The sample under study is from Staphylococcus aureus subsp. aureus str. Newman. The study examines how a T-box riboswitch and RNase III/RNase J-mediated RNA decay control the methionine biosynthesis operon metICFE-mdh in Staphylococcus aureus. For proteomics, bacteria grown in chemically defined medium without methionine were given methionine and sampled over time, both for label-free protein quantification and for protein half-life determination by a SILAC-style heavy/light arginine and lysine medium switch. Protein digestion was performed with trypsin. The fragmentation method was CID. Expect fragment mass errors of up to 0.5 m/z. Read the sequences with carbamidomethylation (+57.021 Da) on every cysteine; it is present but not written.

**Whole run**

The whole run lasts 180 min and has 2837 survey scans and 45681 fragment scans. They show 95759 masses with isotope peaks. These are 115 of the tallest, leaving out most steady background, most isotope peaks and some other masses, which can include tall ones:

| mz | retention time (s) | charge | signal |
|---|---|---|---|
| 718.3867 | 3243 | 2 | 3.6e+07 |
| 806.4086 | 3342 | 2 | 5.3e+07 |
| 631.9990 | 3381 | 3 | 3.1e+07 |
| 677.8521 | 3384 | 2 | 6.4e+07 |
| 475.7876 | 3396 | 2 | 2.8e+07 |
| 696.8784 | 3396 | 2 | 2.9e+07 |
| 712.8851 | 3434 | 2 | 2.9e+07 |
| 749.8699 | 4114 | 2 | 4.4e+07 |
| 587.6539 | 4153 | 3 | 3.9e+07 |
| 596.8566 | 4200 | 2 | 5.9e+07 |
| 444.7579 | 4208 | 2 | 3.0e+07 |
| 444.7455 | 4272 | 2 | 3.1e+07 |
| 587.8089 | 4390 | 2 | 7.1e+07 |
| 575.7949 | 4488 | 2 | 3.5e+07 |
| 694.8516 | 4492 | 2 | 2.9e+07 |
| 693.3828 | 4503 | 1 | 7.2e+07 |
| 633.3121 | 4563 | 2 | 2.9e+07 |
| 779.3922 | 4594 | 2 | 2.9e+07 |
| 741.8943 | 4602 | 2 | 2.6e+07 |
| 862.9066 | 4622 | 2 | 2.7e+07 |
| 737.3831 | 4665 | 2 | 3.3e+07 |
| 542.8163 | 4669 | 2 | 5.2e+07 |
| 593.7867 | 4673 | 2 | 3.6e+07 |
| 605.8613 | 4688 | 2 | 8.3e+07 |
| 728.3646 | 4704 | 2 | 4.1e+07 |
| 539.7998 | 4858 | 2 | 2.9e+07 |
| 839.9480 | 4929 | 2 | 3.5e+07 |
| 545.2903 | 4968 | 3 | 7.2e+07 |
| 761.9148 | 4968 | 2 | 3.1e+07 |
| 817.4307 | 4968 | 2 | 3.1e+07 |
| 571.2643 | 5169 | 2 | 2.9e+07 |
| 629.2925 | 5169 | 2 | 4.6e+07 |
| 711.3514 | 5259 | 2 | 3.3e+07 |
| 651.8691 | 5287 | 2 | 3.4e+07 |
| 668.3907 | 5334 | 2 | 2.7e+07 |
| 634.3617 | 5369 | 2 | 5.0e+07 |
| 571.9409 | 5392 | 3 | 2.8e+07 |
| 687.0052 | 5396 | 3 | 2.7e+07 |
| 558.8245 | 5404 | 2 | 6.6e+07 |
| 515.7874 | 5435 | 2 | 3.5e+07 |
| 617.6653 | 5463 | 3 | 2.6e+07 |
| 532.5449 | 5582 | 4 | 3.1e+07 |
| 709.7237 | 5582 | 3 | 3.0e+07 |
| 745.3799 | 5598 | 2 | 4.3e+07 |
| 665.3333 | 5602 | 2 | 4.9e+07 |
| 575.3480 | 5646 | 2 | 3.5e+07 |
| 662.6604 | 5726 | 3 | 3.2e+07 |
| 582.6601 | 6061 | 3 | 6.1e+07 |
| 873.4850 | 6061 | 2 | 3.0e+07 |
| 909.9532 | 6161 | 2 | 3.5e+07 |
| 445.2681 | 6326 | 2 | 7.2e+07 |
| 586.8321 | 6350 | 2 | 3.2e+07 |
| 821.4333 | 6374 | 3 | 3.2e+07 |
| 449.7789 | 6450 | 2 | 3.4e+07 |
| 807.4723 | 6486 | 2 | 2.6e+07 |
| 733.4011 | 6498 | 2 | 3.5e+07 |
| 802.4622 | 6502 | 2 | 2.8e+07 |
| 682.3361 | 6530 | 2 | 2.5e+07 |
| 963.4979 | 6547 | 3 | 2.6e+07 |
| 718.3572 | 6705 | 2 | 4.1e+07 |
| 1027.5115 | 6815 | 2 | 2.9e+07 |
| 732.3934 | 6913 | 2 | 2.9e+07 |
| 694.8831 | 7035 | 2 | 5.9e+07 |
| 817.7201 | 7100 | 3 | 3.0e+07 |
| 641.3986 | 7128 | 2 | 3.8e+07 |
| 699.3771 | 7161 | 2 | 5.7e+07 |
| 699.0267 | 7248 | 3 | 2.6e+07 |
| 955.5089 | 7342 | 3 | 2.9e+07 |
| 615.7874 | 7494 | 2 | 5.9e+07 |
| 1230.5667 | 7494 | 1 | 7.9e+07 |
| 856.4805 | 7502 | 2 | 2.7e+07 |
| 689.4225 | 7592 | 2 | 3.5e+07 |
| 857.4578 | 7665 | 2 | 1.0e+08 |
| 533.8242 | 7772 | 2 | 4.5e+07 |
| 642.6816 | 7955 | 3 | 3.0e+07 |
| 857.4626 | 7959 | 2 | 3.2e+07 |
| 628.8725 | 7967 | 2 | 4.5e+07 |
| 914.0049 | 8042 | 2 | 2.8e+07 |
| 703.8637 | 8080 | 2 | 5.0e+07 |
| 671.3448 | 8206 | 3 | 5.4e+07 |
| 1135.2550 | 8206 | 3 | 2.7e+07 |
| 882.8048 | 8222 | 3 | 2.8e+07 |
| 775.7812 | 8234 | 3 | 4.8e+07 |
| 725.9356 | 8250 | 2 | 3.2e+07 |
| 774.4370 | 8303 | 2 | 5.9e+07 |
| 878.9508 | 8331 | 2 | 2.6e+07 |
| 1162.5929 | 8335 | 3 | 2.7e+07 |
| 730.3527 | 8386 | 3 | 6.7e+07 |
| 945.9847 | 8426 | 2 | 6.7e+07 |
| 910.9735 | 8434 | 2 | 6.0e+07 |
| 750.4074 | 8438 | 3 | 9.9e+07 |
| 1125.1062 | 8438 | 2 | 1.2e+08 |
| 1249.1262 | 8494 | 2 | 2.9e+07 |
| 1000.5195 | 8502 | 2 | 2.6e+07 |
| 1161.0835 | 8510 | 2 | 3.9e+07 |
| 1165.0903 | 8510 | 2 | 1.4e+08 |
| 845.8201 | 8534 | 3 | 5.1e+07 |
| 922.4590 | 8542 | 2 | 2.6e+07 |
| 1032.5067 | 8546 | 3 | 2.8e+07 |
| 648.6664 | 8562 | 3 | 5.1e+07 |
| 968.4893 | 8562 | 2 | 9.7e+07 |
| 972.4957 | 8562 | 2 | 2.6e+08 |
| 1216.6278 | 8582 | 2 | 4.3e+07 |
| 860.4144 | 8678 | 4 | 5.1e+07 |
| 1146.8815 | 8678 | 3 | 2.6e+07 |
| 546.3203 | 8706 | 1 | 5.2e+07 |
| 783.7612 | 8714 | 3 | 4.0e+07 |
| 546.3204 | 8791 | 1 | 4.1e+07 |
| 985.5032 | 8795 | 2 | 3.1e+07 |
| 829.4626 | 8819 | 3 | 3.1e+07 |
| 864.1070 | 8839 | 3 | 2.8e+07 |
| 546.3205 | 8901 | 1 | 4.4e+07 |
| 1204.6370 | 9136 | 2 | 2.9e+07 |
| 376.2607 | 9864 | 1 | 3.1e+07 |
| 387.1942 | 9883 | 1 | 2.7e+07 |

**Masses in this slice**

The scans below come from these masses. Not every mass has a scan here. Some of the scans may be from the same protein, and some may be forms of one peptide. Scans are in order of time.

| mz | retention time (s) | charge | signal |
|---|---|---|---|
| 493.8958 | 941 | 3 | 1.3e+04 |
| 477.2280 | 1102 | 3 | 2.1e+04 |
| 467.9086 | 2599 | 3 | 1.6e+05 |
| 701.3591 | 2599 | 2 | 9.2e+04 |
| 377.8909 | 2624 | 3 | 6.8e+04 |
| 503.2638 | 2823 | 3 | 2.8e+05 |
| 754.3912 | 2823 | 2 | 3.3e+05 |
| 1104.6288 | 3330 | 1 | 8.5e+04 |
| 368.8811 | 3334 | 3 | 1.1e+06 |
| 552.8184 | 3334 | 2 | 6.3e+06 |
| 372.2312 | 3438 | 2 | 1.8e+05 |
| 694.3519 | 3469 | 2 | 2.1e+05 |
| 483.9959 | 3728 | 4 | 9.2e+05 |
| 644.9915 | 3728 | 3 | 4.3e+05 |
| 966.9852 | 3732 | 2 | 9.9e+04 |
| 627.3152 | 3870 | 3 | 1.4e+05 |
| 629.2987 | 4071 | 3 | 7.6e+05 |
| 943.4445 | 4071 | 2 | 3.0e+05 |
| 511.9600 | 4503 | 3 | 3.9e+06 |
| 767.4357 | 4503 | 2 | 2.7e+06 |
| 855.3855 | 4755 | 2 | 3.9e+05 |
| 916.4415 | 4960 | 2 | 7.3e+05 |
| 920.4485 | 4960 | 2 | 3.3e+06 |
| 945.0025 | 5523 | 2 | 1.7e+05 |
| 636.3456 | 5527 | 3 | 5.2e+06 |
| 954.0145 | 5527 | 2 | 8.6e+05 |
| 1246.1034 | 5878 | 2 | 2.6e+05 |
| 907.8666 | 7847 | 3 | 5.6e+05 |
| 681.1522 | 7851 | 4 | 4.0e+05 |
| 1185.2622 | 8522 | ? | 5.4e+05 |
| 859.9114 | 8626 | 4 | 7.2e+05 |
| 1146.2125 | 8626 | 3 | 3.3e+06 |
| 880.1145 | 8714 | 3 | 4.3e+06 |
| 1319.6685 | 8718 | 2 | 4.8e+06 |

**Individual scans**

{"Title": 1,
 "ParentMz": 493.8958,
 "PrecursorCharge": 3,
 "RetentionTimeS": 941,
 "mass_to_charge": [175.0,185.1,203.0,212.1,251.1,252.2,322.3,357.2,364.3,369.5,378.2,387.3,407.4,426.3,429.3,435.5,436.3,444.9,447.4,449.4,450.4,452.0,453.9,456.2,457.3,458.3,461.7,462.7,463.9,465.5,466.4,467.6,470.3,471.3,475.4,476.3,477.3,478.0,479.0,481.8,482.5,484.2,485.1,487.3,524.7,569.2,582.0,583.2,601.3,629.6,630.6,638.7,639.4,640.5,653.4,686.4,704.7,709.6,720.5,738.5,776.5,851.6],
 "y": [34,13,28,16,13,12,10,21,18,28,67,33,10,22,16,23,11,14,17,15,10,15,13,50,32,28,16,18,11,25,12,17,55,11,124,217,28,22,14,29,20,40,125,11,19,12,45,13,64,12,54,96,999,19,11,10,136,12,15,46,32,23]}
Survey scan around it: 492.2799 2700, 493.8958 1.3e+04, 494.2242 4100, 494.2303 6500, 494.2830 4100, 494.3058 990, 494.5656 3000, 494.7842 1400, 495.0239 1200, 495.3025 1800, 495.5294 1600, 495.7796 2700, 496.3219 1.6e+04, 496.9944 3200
Putative peptide: AMDNHPQQTQSSK[Label:13C(6)15N(2)] [0.99]
Source protein: Glutamyl endopeptidase (sspA, P0C1U8)
Matched peaks: 175.0 [a2], 203.0 [b2], 456.2 [y8++], 582.0 [y10++], 639.4 [y11++], 704.7 [y12++]

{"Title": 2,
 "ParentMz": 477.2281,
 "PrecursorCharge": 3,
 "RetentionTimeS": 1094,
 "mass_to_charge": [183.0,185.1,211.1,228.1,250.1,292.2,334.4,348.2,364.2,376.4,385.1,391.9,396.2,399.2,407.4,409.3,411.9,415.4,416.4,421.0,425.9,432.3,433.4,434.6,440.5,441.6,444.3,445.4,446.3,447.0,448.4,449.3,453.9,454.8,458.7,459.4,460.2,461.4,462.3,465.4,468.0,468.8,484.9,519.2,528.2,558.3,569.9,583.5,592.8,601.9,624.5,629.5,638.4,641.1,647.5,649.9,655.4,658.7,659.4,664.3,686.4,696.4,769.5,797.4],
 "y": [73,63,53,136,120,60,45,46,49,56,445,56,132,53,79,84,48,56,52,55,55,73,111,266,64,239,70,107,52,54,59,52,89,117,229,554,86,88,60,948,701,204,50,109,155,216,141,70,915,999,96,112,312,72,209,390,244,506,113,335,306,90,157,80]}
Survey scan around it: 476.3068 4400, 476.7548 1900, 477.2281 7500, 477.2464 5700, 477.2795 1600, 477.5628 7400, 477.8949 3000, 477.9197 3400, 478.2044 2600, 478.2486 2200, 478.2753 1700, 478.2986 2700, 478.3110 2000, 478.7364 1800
Putative peptide: LNFSHGSHEEHK[Label:13C(6)15N(2)] [0.99]
Source protein: Pyruvate kinase (pyk, Q99TG5)
Matched peaks: 228.1 [b2], 292.2 [y2], 444.3 [b4-H2O], 484.9 [y8++], 528.2 [y9++], 569.9 [b10++], 601.9 [y10++], 638.4 [b11++], 658.7 [y11++]

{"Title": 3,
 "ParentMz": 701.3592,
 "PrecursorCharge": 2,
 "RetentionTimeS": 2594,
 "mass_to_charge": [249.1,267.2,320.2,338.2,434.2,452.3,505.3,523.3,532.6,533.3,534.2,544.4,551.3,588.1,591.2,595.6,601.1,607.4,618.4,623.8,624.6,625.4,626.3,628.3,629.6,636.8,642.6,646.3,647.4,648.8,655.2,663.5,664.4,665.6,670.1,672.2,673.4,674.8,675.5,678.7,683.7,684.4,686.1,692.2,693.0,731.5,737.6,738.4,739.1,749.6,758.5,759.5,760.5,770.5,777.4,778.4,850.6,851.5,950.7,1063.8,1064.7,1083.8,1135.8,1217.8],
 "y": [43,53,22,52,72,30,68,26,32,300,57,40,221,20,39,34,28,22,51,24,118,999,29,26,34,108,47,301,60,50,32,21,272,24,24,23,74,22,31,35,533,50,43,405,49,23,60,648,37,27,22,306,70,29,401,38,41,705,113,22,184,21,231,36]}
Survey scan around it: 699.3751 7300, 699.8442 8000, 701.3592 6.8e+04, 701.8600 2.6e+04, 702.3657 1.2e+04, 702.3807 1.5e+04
Putative peptide: EHANVILPNNDR[Label:13C(6)15N(4)] [0.99]
Source protein: Glutamyl endopeptidase (sspA, P0C1U8)
Matched peaks: 249.1 [b2-H2O], 267.2 [b2], 320.2 [b3-H2O], 338.2 [b3], 434.2 [b4-H2O], 452.3 [b4], 523.3 [a5], 533.3 [b5-H2O], 551.3 [b5], 625.4 [y5], 626.3 [y5 isotope], 636.8 [y11++], 646.3 [b6-H2O], 664.4 [b6], 665.6 [b6 isotope], 692.2 [precursor-H2O++], 738.4 [y6], 759.5 [b7-H2O], 777.4 [b7], 778.4 [b7 isotope], 851.5 [y7], 950.7 [y8], 1064.7 [y9], 1135.8 [y10], 1217.8 [b11]

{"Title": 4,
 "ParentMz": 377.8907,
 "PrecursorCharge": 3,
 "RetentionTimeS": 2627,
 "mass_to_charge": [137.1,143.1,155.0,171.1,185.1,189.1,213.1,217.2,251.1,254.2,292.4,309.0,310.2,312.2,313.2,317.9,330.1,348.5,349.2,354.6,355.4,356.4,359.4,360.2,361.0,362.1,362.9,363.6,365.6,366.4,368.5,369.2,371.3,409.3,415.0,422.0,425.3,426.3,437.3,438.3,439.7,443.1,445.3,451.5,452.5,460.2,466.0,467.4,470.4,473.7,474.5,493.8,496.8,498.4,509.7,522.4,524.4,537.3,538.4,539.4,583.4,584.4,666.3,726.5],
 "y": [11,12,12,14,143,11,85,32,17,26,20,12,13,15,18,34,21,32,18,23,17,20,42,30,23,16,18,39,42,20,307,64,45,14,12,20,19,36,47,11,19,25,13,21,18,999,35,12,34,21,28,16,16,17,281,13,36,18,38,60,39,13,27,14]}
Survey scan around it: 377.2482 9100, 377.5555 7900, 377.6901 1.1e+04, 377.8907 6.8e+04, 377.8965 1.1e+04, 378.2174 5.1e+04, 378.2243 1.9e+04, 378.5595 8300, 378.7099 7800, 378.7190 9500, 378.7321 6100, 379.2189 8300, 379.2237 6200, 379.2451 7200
Putative peptide: LVGK[Label:13C(6)15N(2)]DLDEVK[Label:13C(6)15N(2)] [0.95]
Source protein: Uncharacterized protein (NWMN_0115, A0A0H3K6D1)
Matched peaks: 185.1 [a2], 213.1 [b2], 254.2 [y2], 317.9 [b6++], 460.2 [y8++], 509.7 [y9++]

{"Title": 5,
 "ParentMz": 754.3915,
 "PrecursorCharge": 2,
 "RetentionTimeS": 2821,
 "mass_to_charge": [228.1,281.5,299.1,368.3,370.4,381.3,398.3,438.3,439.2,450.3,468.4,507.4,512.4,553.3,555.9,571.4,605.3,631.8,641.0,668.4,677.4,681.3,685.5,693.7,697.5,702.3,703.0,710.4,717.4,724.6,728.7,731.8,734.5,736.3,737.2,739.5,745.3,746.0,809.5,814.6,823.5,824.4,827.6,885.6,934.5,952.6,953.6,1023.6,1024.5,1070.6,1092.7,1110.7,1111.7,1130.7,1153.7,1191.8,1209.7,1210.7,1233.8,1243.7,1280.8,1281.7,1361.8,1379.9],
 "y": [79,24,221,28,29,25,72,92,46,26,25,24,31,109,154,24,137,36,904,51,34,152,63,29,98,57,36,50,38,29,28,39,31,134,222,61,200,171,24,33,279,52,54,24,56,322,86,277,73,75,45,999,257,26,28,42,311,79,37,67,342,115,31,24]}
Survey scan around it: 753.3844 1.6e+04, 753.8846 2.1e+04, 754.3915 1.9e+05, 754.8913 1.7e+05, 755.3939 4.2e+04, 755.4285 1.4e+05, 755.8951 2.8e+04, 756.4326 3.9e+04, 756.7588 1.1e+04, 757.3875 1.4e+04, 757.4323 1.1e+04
Putative peptide: NIAVSAEAAQDYKK [0.99]
Source protein: Pyruvate kinase (pyk, Q99TG5)
Matched peaks: 228.1 [b2], 299.1 [b3], 370.4 [a4], 381.3 [b4-NH3], 398.3 [b4], 438.3 [y3], 468.4 [b5-NH3], 512.4 [y9++], 553.3 [y4], 555.9 [y10++], 605.3 [y11++], 641.0 [y12++], 668.4 [b7-NH3], 681.3 [y5], 685.5 [b7], 697.5 [y13++], 734.5 [y6-H2O], 739.5 [b8-NH3], 745.3 [precursor-H2O++], 809.5 [b9-H2O], 823.5 [y7], 824.4 [y7 isotope], 827.6 [b9], 934.5 [y8-H2O], 952.6 [y8], 953.6 [y8 isotope], 1023.6 [y9], 1024.5 [y9 isotope], 1070.6 [b11], 1092.7 [y10-H2O], 1110.7 [y10], 1111.7 [y10 isotope], 1209.7 [y11], 1210.7 [y11 isotope], 1233.8 [b12], 1280.8 [y12], 1281.7 [y12 isotope], 1361.8 [b13]

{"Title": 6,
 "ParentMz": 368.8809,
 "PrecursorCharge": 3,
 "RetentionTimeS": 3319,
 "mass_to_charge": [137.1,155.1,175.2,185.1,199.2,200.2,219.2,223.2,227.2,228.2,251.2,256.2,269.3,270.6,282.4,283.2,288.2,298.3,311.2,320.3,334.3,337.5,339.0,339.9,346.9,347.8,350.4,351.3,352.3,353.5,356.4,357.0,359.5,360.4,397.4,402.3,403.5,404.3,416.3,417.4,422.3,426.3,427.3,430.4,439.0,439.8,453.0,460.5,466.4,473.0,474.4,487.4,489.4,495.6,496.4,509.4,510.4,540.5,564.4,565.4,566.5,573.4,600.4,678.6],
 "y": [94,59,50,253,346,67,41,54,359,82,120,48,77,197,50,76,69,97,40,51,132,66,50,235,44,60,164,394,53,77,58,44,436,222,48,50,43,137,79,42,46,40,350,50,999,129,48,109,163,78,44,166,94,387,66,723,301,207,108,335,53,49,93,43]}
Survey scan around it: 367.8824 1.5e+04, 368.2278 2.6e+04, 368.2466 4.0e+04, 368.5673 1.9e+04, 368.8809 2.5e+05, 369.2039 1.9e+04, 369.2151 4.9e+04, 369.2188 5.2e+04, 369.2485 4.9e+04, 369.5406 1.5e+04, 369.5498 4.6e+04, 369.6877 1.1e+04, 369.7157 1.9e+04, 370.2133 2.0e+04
Putative peptide: R[Label:13C(6)15N(4)]PSDVLEIR[Label:13C(6)15N(4)] [0.99]
Source protein: Pyruvate kinase (pyk, Q99TG5)
Matched peaks: 185.1 [y1], 283.2 [b5++], 298.3 [y2], 320.3 [y5++], 334.3 [b3-NH3], 339.9 [b6++], 351.3 [b3], 352.3 [b3 isotope], 404.3 [b7++], 427.3 [y3], 466.4 [b4], 540.5 [y4], 565.4 [b5], 566.5 [b5 isotope], 678.6 [b6]

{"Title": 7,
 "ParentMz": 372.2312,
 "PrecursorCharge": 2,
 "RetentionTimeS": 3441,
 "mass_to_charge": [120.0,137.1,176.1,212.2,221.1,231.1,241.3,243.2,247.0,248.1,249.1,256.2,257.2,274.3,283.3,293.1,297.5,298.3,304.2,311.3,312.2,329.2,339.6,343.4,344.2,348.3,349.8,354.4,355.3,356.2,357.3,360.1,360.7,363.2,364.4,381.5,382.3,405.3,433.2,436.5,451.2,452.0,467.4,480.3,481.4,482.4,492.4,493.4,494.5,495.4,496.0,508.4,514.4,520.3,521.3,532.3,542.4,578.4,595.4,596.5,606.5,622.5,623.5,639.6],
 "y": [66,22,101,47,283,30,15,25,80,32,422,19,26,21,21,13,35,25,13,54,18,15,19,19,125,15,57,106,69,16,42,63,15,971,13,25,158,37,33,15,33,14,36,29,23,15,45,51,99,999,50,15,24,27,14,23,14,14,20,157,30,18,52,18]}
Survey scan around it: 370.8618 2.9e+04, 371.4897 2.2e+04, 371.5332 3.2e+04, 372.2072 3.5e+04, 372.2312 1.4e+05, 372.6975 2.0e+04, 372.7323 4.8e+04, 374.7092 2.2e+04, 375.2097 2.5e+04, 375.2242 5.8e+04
Putative peptide: FTIAVGK[Label:13C(6)15N(2)] [0.99]
Source protein: Replicative DNA helicase (dnaB, A0A0H3K9T5)
Matched peaks: 212.2 [y2], 221.1 [a2], 231.1 [b2-H2O], 249.1 [b2], 311.3 [y3], 344.2 [b3-H2O], 363.2 [precursor-H2O++], 382.3 [y4], 433.2 [b4], 495.4 [y5], 514.4 [b5-H2O], 532.3 [b5], 596.5 [y6]

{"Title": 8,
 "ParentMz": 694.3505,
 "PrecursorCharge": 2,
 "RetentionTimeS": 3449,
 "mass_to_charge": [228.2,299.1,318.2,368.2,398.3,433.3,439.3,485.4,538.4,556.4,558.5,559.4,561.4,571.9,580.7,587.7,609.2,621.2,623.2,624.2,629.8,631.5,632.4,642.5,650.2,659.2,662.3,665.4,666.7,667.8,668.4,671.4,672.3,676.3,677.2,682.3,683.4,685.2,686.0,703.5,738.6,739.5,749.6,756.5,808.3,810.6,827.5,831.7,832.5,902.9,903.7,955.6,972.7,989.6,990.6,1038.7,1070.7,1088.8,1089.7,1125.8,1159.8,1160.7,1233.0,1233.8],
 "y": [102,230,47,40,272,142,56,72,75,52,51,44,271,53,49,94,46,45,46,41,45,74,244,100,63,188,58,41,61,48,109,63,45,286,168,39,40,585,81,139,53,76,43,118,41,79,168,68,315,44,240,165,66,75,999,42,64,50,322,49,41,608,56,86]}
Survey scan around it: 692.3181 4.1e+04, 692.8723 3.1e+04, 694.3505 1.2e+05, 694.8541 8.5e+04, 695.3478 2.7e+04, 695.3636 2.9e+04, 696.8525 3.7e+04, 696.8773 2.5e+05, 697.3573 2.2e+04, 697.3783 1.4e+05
Against scan 5, the neutral mass is about 120.08 Da lighter. The peaks in common include scan 5's b2, b3, b4, b9, b11 and b12. Shifted by that mass: that scan's y3 to 318.2 (y2 here), y4 to 433.3 (y3 here), y5 to 561.4 (y4 here), y7 to 703.5 (y6 here), y8 to 832.5 (y7 here).
Putative peptide: NIAVSAEAAQDYK[Label:13C(6)15N(2)] [0.99]
Source protein: Pyruvate kinase (pyk, Q99TG5)
Matched peaks: 228.2 [b2], 299.1 [b3], 318.2 [y2], 398.3 [b4], 433.3 [y3], 485.4 [b5], 538.4 [b6-H2O], 556.4 [b6], 561.4 [y4], 632.4 [y5], 668.4 [b7-NH3], 685.2 [precursor-H2O++], 703.5 [y6], 738.6 [b8-H2O], 739.5 [b8-NH3], 756.5 [b8], 810.6 [b9-NH3], 827.5 [b9], 832.5 [y7], 903.7 [y8], 955.6 [b10], 990.6 [y9], 1070.7 [b11], 1089.7 [y10], 1160.7 [y11], 1233.8 [b12]

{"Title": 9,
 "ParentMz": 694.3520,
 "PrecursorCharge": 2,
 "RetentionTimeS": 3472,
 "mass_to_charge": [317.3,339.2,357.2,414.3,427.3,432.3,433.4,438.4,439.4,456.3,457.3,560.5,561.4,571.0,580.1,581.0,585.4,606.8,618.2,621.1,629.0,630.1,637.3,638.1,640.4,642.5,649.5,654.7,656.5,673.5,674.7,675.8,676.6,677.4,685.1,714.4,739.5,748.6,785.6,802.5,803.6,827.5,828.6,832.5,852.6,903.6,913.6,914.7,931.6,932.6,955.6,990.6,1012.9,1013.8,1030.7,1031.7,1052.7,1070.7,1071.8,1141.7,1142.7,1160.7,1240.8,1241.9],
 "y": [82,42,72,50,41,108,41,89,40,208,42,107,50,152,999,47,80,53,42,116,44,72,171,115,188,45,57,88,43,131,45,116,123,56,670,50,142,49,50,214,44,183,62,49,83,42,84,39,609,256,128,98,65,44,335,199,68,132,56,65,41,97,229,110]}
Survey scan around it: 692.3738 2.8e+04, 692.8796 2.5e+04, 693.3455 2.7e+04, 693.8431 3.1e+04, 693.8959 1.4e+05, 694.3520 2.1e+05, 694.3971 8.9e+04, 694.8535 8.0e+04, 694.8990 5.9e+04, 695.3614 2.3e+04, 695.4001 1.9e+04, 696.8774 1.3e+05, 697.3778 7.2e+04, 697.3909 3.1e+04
The same precursor as scan 8 and at about the same time. Recurring here: that scan's b9, b10, b11, y7, y8, y9 and y11.
Putative peptide: NIAVSAEAAQDYK[Label:13C(6)15N(2)] [0.99]
Source protein: Pyruvate kinase (pyk, Q99TG5)
Matched peaks: 685.1 [precursor-H2O++], 739.5 [b8-NH3], 827.5 [b9], 828.6 [b9 isotope], 832.5 [y7], 903.6 [y8], 955.6 [b10], 990.6 [y9], 1052.7 [b11-H2O], 1070.7 [b11], 1071.8 [b11 isotope], 1160.7 [y11]

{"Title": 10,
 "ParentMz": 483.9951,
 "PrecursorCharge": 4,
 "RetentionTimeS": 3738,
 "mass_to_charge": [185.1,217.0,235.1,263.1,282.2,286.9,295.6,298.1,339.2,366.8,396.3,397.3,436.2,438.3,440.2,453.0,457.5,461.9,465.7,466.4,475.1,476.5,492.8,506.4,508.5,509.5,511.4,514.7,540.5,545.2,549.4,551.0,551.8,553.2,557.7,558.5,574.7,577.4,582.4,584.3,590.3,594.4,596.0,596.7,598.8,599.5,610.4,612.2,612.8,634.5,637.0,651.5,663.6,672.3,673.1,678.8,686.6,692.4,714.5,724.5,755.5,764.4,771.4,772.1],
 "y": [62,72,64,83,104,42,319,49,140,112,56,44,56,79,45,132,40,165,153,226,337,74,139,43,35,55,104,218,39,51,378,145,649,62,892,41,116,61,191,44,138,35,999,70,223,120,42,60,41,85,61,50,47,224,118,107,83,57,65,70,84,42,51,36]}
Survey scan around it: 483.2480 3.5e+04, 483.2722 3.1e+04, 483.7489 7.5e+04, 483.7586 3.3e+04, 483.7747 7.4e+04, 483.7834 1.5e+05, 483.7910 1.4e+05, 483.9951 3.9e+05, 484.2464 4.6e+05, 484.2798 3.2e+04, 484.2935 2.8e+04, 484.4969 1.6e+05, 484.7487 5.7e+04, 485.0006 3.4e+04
Putative peptide: FDENACVIIR[Label:13C(6)15N(4)]DDK[Label:13C(6)15N(2)]GPR[Label:13C(6)15N(4)] [0.99]
Source protein: Large ribosomal subunit protein uL14 (rplN, A6QJ82)
Matched peaks: 185.1 [y1], 235.1 [a2], 263.1 [b2], 282.2 [y2], 295.6 [y5++], 339.2 [y3], 366.8 [y9+++], 453.0 [y11+++], 466.4 [b8-H2O++], 475.1 [b8++ or y4], 492.8 [y8++], 514.7 [y13+++], 549.4 [y9++], 557.7 [y14+++], 590.3 [y5], 596.0 [y15+++], 598.8 [y10++], 672.3 [b11++], 678.8 [y11++], 714.5 [y12++], 771.4 [y13++]

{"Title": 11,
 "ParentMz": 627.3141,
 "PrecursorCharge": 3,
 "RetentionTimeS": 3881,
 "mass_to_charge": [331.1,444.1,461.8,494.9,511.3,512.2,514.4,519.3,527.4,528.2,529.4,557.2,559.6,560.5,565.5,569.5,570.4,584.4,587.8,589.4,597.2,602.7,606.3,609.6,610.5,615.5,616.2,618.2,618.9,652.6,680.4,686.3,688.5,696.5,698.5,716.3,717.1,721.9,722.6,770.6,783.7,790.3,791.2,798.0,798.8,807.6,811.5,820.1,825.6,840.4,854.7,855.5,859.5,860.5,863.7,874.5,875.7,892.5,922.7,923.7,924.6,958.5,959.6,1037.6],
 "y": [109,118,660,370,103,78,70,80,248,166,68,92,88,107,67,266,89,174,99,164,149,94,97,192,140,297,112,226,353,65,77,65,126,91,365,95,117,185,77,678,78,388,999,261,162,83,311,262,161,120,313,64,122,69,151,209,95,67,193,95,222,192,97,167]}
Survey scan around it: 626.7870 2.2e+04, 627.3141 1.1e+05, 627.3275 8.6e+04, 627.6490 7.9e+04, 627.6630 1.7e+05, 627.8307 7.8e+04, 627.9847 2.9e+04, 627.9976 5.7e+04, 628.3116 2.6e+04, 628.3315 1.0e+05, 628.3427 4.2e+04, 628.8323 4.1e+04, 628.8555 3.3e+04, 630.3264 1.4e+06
Putative peptide: NSVHYEEVPEVEFK[Label:13C(6)15N(2)]R[Label:13C(6)15N(4)] [0.99]
Source protein: Uncharacterized protein (NWMN_0115, A0A0H3K6D1)
Matched peaks: 461.8 [y7++], 511.3 [y8++], 528.2 [b9++], 597.2 [y4], 696.5 [y5], 721.9 [y11++], 790.3 [y12++], 825.6 [y6], 859.5 [b7], 860.5 [b7 isotope], 922.7 [y7], 923.7 [y7 isotope], 958.5 [b8], 959.6 [b8 isotope]

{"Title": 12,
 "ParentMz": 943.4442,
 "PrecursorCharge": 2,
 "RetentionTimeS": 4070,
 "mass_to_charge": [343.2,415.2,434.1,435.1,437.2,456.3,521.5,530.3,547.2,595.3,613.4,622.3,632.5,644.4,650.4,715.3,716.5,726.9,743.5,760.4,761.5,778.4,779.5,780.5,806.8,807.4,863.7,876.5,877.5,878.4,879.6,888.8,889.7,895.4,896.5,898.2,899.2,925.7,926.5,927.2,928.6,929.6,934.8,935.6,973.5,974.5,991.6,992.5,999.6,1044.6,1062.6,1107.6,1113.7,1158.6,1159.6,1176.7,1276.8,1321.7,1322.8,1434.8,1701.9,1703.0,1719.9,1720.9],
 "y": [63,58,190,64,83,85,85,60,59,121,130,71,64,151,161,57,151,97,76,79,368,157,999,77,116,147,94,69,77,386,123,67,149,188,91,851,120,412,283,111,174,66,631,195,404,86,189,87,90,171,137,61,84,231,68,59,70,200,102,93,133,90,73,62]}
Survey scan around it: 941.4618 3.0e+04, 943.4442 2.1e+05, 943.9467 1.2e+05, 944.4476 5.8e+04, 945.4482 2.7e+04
Putative peptide: CICLYNAPDEEAVR[Label:13C(6)15N(4)]R[Label:13C(6)15N(4)] [0.99]
Source protein: Uncharacterized protein (NWMN_0115, A0A0H3K6D1)
Matched peaks: 434.1 [b3], 435.1 [b3 isotope], 521.5 [y4], 530.3 [b4-NH3], 547.2 [b4], 632.5 [y5-H2O], 650.4 [y5], 726.9 [y12++], 761.5 [y6-H2O], 779.5 [y6], 780.5 [y6 isotope], 807.4 [b6-NH3], 863.7 [y14++], 876.5 [y7-H2O], 878.4 [b7-NH3], 879.6 [b7-NH3 isotope], 895.4 [b7], 896.5 [b7 isotope], 934.8 [precursor-H2O++], 973.5 [y8-H2O], 991.6 [y8], 1044.6 [y9-H2O], 1062.6 [y9], 1107.6 [b9], 1158.6 [y10-H2O], 1176.7 [y10], 1321.7 [y11-H2O], 1322.8 [y11-H2O isotope], 1434.8 [y12-H2O], 1701.9 [b14], 1703.0 [b14 isotope]

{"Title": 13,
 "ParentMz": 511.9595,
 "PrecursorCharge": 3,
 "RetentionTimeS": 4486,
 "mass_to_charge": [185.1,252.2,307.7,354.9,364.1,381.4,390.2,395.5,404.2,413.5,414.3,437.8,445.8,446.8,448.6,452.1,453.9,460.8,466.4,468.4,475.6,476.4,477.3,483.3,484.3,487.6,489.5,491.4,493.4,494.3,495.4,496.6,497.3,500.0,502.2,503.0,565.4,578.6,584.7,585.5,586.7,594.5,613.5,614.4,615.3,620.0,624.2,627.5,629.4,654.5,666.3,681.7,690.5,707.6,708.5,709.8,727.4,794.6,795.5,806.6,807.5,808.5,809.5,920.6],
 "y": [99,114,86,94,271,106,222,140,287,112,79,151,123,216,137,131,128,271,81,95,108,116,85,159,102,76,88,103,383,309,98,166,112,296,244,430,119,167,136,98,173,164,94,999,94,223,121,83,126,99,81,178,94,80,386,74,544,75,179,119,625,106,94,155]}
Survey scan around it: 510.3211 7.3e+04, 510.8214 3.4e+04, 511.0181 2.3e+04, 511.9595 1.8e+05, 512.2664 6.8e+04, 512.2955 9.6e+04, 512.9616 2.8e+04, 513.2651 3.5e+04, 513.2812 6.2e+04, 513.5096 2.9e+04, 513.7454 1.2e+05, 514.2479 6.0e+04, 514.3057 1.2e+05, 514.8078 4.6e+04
Putative peptide: K[Label:13C(6)15N(2)]TANIGDVIVCTVK[Label:13C(6)15N(2)] [0.99]
Source protein: Large ribosomal subunit protein uL14 (rplN, A6QJ82)
Matched peaks: 354.9 [b7++], 404.2 [b8++], 460.8 [b9++], 497.3 [y4-H2O], 500.0 [y9++], 565.4 [a6], 613.5 [y11++], 614.4 [y5], 615.3 [y5 isotope], 708.5 [b7], 727.4 [y6], 807.5 [b8], 808.5 [b8 isotope], 920.6 [b9]

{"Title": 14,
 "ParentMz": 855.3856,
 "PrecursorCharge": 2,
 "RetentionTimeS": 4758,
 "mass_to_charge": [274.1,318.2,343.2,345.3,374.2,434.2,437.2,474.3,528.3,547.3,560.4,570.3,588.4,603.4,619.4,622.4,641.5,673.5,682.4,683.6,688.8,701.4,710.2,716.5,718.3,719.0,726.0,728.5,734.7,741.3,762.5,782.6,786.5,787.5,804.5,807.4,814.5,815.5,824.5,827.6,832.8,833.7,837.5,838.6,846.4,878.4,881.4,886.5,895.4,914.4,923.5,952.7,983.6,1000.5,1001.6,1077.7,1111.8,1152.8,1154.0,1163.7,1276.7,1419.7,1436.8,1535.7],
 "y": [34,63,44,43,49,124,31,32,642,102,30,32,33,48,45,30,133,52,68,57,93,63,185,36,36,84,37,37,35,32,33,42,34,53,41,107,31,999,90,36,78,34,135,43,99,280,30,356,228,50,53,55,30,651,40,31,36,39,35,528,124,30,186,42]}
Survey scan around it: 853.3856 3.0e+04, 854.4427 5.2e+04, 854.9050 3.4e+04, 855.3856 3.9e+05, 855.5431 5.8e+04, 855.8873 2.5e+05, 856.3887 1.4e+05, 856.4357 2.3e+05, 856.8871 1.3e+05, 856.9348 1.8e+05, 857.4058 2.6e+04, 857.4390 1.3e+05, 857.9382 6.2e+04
Compared with scan 12, this peptide measures about 176.12 Da lighter. Shared peaks include that scan's b3, b4 and b7. Moved by the same mass: that scan's y4 to 345.3 (y3 here), y5 to 474.3 (y4 here), y6 to 603.4 (y5 here), y8 to 815.5 (y7 here), y9 to 886.5 (y8 here).
Putative peptide: CICLYNAPDEEAVR [0.99]
Source protein: Uncharacterized protein (NWMN_0115, A0A0H3K6D1)
Matched peaks: 345.3 [y3], 434.2 [b3], 474.3 [y4], 547.3 [b4], 603.4 [y5], 682.4 [a5], 701.4 [y6-NH3], 710.2 [y12-H2O++ or b5], 718.3 [y6], 719.0 [y12++], 807.4 [b6-NH3], 815.5 [y7], 824.5 [b6], 846.4 [precursor-H2O++], 878.4 [b7-NH3], 886.5 [y8], 895.4 [b7], 983.6 [y9-NH3], 1000.5 [y9], 1001.6 [y9 isotope], 1163.7 [y10], 1276.7 [y11], 1436.8 [y12], 1535.7 [b13]

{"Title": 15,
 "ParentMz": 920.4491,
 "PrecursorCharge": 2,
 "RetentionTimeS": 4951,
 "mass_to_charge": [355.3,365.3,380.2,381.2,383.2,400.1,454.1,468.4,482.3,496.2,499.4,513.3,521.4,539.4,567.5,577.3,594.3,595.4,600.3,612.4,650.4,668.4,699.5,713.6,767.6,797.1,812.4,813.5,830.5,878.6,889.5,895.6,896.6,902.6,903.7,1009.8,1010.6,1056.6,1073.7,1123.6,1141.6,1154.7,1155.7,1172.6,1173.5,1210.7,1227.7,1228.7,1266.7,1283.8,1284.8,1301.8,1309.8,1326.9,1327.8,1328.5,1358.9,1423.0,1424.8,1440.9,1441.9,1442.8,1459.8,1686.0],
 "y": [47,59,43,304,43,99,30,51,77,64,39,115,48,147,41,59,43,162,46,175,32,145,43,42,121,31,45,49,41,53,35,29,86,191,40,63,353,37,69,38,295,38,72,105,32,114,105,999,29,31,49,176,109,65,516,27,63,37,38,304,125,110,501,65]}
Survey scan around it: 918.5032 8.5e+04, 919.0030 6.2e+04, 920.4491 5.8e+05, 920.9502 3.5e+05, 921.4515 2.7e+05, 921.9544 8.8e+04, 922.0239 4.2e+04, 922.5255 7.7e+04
Putative peptide: GNEVIVSMNEVEGTPEK[Label:13C(6)15N(2)] [0.99]
Source protein: Pyruvate kinase (pyk, Q99TG5)
Matched peaks: 381.2 [y3], 383.2 [b4-NH3], 400.1 [b4], 482.3 [y4], 513.3 [b5], 521.4 [y5-H2O], 539.4 [y5], 594.3 [b6-H2O], 595.4 [b6-NH3], 612.4 [b6], 650.4 [y6-H2O], 668.4 [y6], 699.5 [b7], 767.6 [y7], 812.4 [b8-H2O], 813.5 [b8-NH3], 830.5 [b8], 878.6 [y8-H2O], 896.6 [y8], 1010.6 [y9], 1056.6 [b10-NH3], 1073.7 [b10], 1123.6 [y10-H2O], 1141.6 [y10], 1154.7 [b11-H2O], 1155.7 [b11-NH3], 1172.6 [b11], 1173.5 [b11 isotope], 1210.7 [y11-H2O], 1228.7 [y11], 1283.8 [b12-H2O], 1301.8 [b12], 1309.8 [y12-H2O], 1327.8 [y12], 1440.9 [y13], 1441.9 [y13 isotope], 1459.8 [b14], 1686.0 [b16]

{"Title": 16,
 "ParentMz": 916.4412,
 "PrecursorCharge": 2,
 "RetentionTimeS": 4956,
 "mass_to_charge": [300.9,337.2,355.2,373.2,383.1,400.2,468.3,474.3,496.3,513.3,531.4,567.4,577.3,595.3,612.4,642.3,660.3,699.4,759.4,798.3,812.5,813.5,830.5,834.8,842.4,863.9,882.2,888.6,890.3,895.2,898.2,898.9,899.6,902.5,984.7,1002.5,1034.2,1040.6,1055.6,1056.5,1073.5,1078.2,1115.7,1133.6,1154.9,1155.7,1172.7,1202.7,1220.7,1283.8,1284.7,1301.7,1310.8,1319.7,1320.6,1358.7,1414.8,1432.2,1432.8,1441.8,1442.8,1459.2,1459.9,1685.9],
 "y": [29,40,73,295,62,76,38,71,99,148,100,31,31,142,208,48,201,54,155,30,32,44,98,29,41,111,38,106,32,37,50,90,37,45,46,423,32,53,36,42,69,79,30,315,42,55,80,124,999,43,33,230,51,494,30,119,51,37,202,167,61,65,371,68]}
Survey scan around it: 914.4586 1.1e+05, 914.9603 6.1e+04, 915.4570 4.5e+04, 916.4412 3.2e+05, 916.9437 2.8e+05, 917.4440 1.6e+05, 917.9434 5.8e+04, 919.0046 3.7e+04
Compared with scan 15, the neutral mass is about 8.02 Da lighter. Recurring here: scan 15's b6, b7, b8, b10, b11, b12, b14 and b16. Moved by the same mass: that scan's y3 to 373.2, y4 to 474.3, y5 to 531.4, y6 to 660.3, y7 to 759.4.
Putative peptide: GNEVIVSMNEVEGTPEK [0.99]
Source protein: Pyruvate kinase (pyk, Q99TG5)
Matched peaks: 355.2 [y3-H2O], 373.2 [y3], 383.1 [b4-NH3], 400.2 [b4], 474.3 [y4], 496.3 [b5-NH3], 513.3 [b5], 531.4 [y5], 567.4 [y10++], 595.3 [b6-NH3], 612.4 [b6], 642.3 [y6-H2O], 660.3 [y6], 699.4 [b7], 759.4 [y7], 812.5 [b8-H2O], 813.5 [b8-NH3], 830.5 [b8], 888.6 [y8], 1002.5 [y9], 1055.6 [b10-H2O], 1056.5 [b10-NH3], 1073.5 [b10], 1115.7 [y10-H2O], 1133.6 [y10], 1155.7 [b11-NH3], 1172.7 [b11], 1202.7 [y11-H2O], 1220.7 [y11], 1301.7 [b12], 1319.7 [y12], 1320.6 [y12 isotope], 1358.7 [b13], 1414.8 [y13-H2O], 1432.8 [y13], 1441.8 [b14-H2O], 1459.9 [b14], 1685.9 [b16]

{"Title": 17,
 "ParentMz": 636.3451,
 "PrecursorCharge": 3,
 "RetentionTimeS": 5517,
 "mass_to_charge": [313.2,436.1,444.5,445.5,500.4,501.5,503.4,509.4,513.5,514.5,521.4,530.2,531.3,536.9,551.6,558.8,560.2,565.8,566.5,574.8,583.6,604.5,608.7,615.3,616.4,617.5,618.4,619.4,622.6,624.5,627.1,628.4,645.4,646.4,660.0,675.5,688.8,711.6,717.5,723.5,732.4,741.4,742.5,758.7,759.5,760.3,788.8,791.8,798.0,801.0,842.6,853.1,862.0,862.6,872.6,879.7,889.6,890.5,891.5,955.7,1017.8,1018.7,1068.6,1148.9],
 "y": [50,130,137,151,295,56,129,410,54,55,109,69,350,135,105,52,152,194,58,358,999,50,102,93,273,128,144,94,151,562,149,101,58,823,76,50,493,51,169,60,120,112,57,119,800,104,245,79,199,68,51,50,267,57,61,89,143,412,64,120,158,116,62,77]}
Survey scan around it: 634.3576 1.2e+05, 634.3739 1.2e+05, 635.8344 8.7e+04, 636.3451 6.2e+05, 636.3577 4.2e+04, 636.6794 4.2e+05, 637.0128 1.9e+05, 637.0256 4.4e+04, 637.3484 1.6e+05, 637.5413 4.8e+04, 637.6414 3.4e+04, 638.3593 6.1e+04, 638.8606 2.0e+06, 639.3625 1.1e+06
Putative peptide: LGK[Label:13C(6)15N(2)]PVITATQMLDSMQR[Label:13C(6)15N(4)] [0.99]
Source protein: Pyruvate kinase (pyk, Q99TG5)
Matched peaks: 313.2 [y2], 444.5 [y3], 445.5 [b9++], 500.4 [b10-H2O++], 503.4 [b5], 509.4 [b10++], 531.3 [y4], 560.2 [y9++], 574.8 [b11++], 616.4 [b6], 617.5 [b6 isotope], 622.6 [b12-H2O++], 628.4 [y5-H2O], 646.4 [y5], 688.8 [b13++], 717.5 [b7], 723.5 [b14-H2O++], 732.4 [b14++], 741.4 [y6-H2O], 759.5 [y6], 798.0 [b15++], 801.0 [y14++], 853.1 [b16-H2O++], 862.0 [b16++], 889.6 [b9], 890.5 [y7], 891.5 [y7 isotope], 1017.8 [b10], 1018.7 [b10 isotope]

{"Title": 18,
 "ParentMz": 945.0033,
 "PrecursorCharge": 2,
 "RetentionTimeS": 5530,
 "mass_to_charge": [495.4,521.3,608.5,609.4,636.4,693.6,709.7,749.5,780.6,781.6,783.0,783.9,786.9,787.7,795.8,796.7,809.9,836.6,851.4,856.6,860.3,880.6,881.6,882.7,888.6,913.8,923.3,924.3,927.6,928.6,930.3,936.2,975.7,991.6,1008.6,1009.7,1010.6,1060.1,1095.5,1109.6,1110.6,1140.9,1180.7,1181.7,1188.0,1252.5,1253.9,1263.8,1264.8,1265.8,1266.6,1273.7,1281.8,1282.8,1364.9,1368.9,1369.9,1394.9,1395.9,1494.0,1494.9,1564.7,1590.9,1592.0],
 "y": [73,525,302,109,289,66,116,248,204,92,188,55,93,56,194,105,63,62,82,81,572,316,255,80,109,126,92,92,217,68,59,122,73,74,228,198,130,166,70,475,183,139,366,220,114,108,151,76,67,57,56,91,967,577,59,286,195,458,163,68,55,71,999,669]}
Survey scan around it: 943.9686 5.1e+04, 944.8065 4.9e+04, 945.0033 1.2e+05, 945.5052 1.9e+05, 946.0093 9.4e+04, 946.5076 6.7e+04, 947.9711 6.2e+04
Putative peptide: LGKPVITATQMLDSMQR [0.99]
Source protein: Pyruvate kinase (pyk, Q99TG5)
Matched peaks: 495.4 [b5], 521.3 [y4], 608.5 [b6], 609.4 [b6 isotope], 636.4 [y5], 709.7 [b7], 749.5 [y6], 780.6 [b8], 781.6 [b8 isotope], 860.3 [y15++], 880.6 [y7], 888.6 [y16++], 936.2 [precursor-H2O++], 991.6 [y8-NH3], 1008.6 [y8], 1009.7 [b10], 1010.6 [b10 isotope], 1109.6 [y9], 1110.6 [y9 isotope], 1140.9 [b11], 1180.7 [y10], 1181.7 [y10 isotope], 1253.9 [b12], 1263.8 [y11-H2O], 1264.8 [y11-H2O isotope], 1281.8 [y11], 1282.8 [y11 isotope], 1368.9 [b13], 1369.9 [b13 isotope], 1394.9 [y12], 1395.9 [y12 isotope], 1494.0 [y13], 1494.9 [y13 isotope], 1590.9 [y14], 1592.0 [y14 isotope]

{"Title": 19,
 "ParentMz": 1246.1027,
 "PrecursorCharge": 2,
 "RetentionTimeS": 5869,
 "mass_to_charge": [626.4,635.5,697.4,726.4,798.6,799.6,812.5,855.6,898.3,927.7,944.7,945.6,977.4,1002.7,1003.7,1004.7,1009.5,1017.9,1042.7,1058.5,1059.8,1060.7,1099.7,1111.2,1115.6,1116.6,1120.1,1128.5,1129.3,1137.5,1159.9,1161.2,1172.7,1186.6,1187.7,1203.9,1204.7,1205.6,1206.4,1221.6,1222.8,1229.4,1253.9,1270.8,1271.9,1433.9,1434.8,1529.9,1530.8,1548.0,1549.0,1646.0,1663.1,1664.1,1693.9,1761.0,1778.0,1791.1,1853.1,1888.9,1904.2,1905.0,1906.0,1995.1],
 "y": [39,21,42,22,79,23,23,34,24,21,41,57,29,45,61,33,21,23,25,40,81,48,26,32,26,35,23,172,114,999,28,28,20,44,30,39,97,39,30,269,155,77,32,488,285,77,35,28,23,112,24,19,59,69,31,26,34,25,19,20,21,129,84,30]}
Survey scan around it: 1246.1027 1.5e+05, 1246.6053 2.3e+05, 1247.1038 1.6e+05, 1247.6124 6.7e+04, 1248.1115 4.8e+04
Putative peptide: AFPSAINQDNYPNGGFTAEQITK[Label:13C(6)15N(2)] [0.99]
Source protein: Glutamyl endopeptidase (sspA, P0C1U8)
Matched peaks: 626.4 [y5], 697.4 [y6], 798.6 [y7], 799.6 [y7 isotope], 812.5 [b8-NH3], 944.7 [b9], 945.6 [y8], 1002.7 [y9], 1042.7 [y10-NH3], 1058.5 [b10], 1059.8 [y10], 1060.7 [y10 isotope], 1128.5 [y21-H2O++], 1137.5 [y21++], 1204.7 [b11-NH3], 1205.6 [b11-NH3 isotope], 1221.6 [b11], 1222.8 [b11 isotope], 1270.8 [y12], 1271.9 [y12 isotope], 1433.9 [y13], 1434.8 [y13 isotope], 1548.0 [y14], 1549.0 [y14 isotope], 1646.0 [y15-NH3], 1663.1 [y15], 1664.1 [y15 isotope], 1693.9 [b16], 1778.0 [b17-NH3], 1791.1 [y16], 1905.0 [y17], 1906.0 [y17 isotope], 1995.1 [b19]

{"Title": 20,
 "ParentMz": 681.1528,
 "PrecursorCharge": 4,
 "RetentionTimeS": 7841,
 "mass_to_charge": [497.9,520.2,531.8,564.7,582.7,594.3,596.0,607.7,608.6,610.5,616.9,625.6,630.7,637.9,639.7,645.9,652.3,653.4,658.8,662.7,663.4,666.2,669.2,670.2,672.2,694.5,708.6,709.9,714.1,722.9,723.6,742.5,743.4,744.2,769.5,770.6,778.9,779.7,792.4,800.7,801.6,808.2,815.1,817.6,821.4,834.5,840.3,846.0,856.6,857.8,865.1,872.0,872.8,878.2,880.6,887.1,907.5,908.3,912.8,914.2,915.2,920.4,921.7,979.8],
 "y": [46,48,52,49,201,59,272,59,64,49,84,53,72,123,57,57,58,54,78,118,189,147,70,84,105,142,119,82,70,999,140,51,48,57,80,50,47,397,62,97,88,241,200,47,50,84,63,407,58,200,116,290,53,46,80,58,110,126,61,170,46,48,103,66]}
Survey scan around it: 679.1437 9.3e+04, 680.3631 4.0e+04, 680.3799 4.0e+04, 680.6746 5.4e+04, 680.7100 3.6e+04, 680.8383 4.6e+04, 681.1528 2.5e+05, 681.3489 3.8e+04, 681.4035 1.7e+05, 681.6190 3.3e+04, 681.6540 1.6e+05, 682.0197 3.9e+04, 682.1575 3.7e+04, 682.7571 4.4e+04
Putative peptide: TK[Label:13C(6)15N(2)]LVETSLVNAIGISVAHTALNLNVK[Label:13C(6)15N(2)] [0.99]
Source protein: Pyruvate kinase (pyk, Q99TG5)
Matched peaks: 637.9 [y12++], 663.4 [b6-NH3], 694.5 [y13++], 708.6 [y6], 722.9 [y14++], 779.7 [y15++ or y7], 815.1 [y16++], 872.0 [y17++], 921.7 [y18++ or b18++]

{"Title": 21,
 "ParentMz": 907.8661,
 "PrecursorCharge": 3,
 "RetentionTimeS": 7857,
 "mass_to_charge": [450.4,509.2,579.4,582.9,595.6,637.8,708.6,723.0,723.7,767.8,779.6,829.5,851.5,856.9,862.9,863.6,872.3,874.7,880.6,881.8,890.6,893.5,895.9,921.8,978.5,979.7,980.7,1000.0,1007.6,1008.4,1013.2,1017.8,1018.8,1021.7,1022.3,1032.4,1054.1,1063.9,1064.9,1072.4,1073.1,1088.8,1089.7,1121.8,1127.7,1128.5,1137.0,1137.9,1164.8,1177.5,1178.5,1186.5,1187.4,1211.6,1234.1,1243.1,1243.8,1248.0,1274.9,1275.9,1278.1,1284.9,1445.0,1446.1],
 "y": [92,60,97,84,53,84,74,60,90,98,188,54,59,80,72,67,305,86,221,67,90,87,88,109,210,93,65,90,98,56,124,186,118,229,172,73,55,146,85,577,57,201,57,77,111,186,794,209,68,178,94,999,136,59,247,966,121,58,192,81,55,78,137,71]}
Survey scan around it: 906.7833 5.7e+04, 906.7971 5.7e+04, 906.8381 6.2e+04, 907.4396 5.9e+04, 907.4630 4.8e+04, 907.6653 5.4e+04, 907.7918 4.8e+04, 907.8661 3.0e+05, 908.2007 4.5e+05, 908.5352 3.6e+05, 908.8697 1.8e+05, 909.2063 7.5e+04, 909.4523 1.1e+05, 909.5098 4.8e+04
The same neutral mass as scan 20, at another charge and at about the same time. Shared peaks include that scan's y6, y14++ and y17++.
Putative peptide: TK[Label:13C(6)15N(2)]LVETSLVNAIGISVAHTALNLNVK[Label:13C(6)15N(2)] [0.99]
Source protein: Pyruvate kinase (pyk, Q99TG5)
Matched peaks: 450.4 [b4], 579.4 [b5], 582.9 [b11++], 595.6 [y5], 708.6 [y6], 723.0 [y14++], 779.6 [y7 or y15++], 856.9 [b25+++], 872.3 [y17++], 880.6 [y8 or b8], 921.8 [y18++ or b18++], 978.5 [y19++], 1007.6 [b20++], 1017.8 [y9], 1018.8 [y9 isotope], 1021.7 [y20++], 1072.4 [y21++], 1088.8 [y10], 1089.7 [y10 isotope], 1137.0 [y22++], 1164.8 [b11], 1177.5 [y23-H2O++ or b23++], 1186.5 [y23++], 1243.1 [y24++], 1274.9 [y12], 1275.9 [y12 isotope], 1278.1 [b12], 1445.0 [y14], 1446.1 [y14 isotope]

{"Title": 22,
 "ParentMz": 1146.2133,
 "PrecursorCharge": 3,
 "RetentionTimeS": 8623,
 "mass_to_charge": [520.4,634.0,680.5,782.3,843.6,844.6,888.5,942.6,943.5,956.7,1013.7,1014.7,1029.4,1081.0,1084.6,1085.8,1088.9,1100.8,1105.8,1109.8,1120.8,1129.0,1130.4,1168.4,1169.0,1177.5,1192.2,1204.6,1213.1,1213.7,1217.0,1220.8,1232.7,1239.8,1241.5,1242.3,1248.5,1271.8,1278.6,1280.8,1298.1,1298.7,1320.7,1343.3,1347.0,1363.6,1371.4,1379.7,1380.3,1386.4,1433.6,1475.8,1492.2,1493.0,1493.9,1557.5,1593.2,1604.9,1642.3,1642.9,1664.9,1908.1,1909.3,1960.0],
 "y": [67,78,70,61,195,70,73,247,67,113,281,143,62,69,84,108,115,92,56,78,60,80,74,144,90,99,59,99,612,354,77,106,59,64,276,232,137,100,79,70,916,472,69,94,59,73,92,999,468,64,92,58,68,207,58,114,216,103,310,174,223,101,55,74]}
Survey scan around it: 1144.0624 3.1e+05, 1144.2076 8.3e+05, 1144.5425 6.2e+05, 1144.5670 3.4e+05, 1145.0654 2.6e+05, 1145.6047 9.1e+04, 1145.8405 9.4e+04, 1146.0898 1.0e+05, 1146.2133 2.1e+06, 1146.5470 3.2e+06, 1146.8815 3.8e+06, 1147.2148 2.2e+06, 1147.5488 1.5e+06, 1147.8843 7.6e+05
Putative peptide: AEASDVANAIYDGTDAVMLSGETAAGLYPEEAVK[Label:13C(6)15N(2)] [0.90]
Source protein: Pyruvate kinase (pyk, Q99TG5)
Matched peaks: 680.5 [y6], 843.6 [y7], 844.6 [y7 isotope], 942.6 [b10], 943.5 [b10 isotope], 956.7 [y8], 1013.7 [y9], 1014.7 [y9 isotope], 1081.0 [y21++], 1084.6 [y10], 1105.8 [b11], 1168.4 [b24-H2O++], 1177.5 [b24++], 1220.8 [b12], 1241.5 [b26++], 1248.5 [y24++], 1298.1 [b27++], 1475.8 [b15-H2O], 1492.2 [b30++], 1642.9 [y16], 1908.1 [b19], 1909.3 [b19 isotope]

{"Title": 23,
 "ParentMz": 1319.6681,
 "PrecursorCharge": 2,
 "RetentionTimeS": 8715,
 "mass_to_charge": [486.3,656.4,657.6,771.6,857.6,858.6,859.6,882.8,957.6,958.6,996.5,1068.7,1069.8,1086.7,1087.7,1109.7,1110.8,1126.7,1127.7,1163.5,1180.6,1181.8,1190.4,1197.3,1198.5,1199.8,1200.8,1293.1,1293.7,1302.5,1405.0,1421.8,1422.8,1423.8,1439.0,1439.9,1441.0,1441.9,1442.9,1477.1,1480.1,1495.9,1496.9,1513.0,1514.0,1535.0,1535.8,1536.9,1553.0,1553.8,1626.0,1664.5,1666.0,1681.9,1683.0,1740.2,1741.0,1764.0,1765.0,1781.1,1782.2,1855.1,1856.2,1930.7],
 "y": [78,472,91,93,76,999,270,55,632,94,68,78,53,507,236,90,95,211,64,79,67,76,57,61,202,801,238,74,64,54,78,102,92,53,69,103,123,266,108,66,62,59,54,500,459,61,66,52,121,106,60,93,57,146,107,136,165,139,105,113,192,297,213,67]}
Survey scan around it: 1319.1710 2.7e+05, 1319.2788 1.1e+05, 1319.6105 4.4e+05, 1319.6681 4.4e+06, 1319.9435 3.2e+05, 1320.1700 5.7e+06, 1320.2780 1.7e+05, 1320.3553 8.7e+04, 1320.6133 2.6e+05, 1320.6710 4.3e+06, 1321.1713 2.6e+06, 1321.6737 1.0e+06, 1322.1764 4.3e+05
Putative peptide: IENQEGIDNIAEILEVSDGLMVAR[Label:13C(6)15N(4)] [0.99]
Source protein: Pyruvate kinase (pyk, Q99TG5)
Matched peaks: 486.3 [y4], 656.4 [y6], 657.6 [y6 isotope], 771.6 [y7], 858.6 [y8], 859.6 [y8 isotope], 957.6 [y9], 958.6 [y9 isotope], 996.5 [b9-NH3], 1086.7 [y10], 1087.7 [y10 isotope], 1109.7 [b10-NH3], 1126.7 [b10], 1127.7 [b10 isotope], 1180.6 [b11-NH3], 1181.8 [y11-H2O], 1199.8 [y11], 1200.8 [y11 isotope], 1421.8 [b13-H2O], 1422.8 [b13-H2O isotope], 1439.9 [b13], 1441.9 [y13], 1442.9 [y13 isotope], 1495.9 [y14-NH3], 1496.9 [y14-NH3 isotope], 1513.0 [y14], 1514.0 [y14 isotope], 1535.0 [b14-H2O], 1535.8 [b14-NH3], 1536.9 [b14-NH3 isotope], 1553.0 [b14], 1553.8 [b14 isotope], 1626.0 [y15], 1681.9 [b15], 1683.0 [b15 isotope], 1740.2 [y16], 1741.0 [y16 isotope], 1764.0 [b16-NH3], 1765.0 [b16-NH3 isotope], 1781.1 [b16], 1855.1 [y17], 1856.2 [y17 isotope]

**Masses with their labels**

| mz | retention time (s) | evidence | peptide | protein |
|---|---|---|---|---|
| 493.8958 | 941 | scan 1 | AMDNHPQQTQSSK[Label:13C(6)15N(2)] | sspA |
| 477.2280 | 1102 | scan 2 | LNFSHGSHEEHK[Label:13C(6)15N(2)] | pyk |
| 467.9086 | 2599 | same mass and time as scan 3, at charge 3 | EHANVILPNNDR[Label:13C(6)15N(4)] | sspA |
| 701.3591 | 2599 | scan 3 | EHANVILPNNDR[Label:13C(6)15N(4)] | sspA |
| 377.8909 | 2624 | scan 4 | LVGK[Label:13C(6)15N(2)]DLDEVK[Label:13C(6)15N(2)] | Uncharacterized protein (A0A0H3K6D1) |
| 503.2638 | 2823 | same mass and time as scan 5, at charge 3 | NIAVSAEAAQDYKK | pyk |
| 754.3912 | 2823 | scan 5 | NIAVSAEAAQDYKK | pyk |
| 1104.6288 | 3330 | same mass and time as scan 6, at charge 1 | R[Label:13C(6)15N(4)]PSDVLEIR[Label:13C(6)15N(4)] | pyk |
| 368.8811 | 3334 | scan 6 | R[Label:13C(6)15N(4)]PSDVLEIR[Label:13C(6)15N(4)] | pyk |
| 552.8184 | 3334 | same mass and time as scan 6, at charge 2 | R[Label:13C(6)15N(4)]PSDVLEIR[Label:13C(6)15N(4)] | pyk |
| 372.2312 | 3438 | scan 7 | FTIAVGK[Label:13C(6)15N(2)] | dnaB |
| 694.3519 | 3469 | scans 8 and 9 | NIAVSAEAAQDYK[Label:13C(6)15N(2)] | pyk |
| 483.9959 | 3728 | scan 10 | FDENACVIIR[Label:13C(6)15N(4)]DDK[Label:13C(6)15N(2)]GPR[Label:13C(6)15N(4)] | rplN |
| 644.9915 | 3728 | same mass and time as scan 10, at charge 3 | FDENACVIIR[Label:13C(6)15N(4)]DDK[Label:13C(6)15N(2)]GPR[Label:13C(6)15N(4)] | rplN |
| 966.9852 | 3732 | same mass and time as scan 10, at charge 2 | FDENACVIIR[Label:13C(6)15N(4)]DDK[Label:13C(6)15N(2)]GPR[Label:13C(6)15N(4)] | rplN |
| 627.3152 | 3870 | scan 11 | NSVHYEEVPEVEFK[Label:13C(6)15N(2)]R[Label:13C(6)15N(4)] | Uncharacterized protein (A0A0H3K6D1) |
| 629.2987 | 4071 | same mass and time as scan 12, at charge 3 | CICLYNAPDEEAVR[Label:13C(6)15N(4)]R[Label:13C(6)15N(4)] | Uncharacterized protein (A0A0H3K6D1) |
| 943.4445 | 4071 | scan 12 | CICLYNAPDEEAVR[Label:13C(6)15N(4)]R[Label:13C(6)15N(4)] | Uncharacterized protein (A0A0H3K6D1) |
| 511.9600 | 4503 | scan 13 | K[Label:13C(6)15N(2)]TANIGDVIVCTVK[Label:13C(6)15N(2)] | rplN |
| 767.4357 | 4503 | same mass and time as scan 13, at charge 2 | K[Label:13C(6)15N(2)]TANIGDVIVCTVK[Label:13C(6)15N(2)] | rplN |
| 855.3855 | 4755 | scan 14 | CICLYNAPDEEAVR | Uncharacterized protein (A0A0H3K6D1) |
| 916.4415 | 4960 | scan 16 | GNEVIVSMNEVEGTPEK | pyk |
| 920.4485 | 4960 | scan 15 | GNEVIVSMNEVEGTPEK[Label:13C(6)15N(2)] | pyk |
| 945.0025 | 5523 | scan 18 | LGKPVITATQMLDSMQR | pyk |
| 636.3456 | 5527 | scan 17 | LGK[Label:13C(6)15N(2)]PVITATQMLDSMQR[Label:13C(6)15N(4)] | pyk |
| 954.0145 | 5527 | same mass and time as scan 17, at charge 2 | LGK[Label:13C(6)15N(2)]PVITATQMLDSMQR[Label:13C(6)15N(4)] | pyk |
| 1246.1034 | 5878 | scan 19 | AFPSAINQDNYPNGGFTAEQITK[Label:13C(6)15N(2)] | sspA |
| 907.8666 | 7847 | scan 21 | TK[Label:13C(6)15N(2)]LVETSLVNAIGISVAHTALNLNVK[Label:13C(6)15N(2)] | pyk |
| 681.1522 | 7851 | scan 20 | TK[Label:13C(6)15N(2)]LVETSLVNAIGISVAHTALNLNVK[Label:13C(6)15N(2)] | pyk |
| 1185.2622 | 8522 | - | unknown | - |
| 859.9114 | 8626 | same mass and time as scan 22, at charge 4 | AEASDVANAIYDGTDAVMLSGETAAGLYPEEAVK[Label:13C(6)15N(2)] | pyk |
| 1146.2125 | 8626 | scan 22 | AEASDVANAIYDGTDAVMLSGETAAGLYPEEAVK[Label:13C(6)15N(2)] | pyk |
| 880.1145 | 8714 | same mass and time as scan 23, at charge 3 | IENQEGIDNIAEILEVSDGLMVAR[Label:13C(6)15N(4)] | pyk |
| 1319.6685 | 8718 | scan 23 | IENQEGIDNIAEILEVSDGLMVAR[Label:13C(6)15N(4)] | pyk |

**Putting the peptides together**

- Scans 1, 3 and 19: 3 peptides of Glutamyl endopeptidase (sspA, P0C1U8). These scans cover residues 34-46, 65-76 and 133-155 of its 336 residues.
- Scans 2, 5, 6, 8, 9, 15, 16, 17, 18, 20, 21, 22 and 23: 9 peptides of Pyruvate kinase (pyk, Q99TG5). These scans cover residues 33-44, 87-103, 196-204, 220-243, 269-285, 292-325, 329-342 and 348-373 of its 585 residues.
- Scans 4, 11, 12 and 14: 4 peptides of Uncharacterized protein (NWMN_0115, A0A0H3K6D1). These scans cover residues 78-87, 117-131 and 141-155 of its 170 residues.
- Scans 10 and 13: 2 peptides of Large ribosomal subunit protein uL14 (rplN, A6QJ82). These scans cover residues 31-44 and 79-94 of its 122 residues.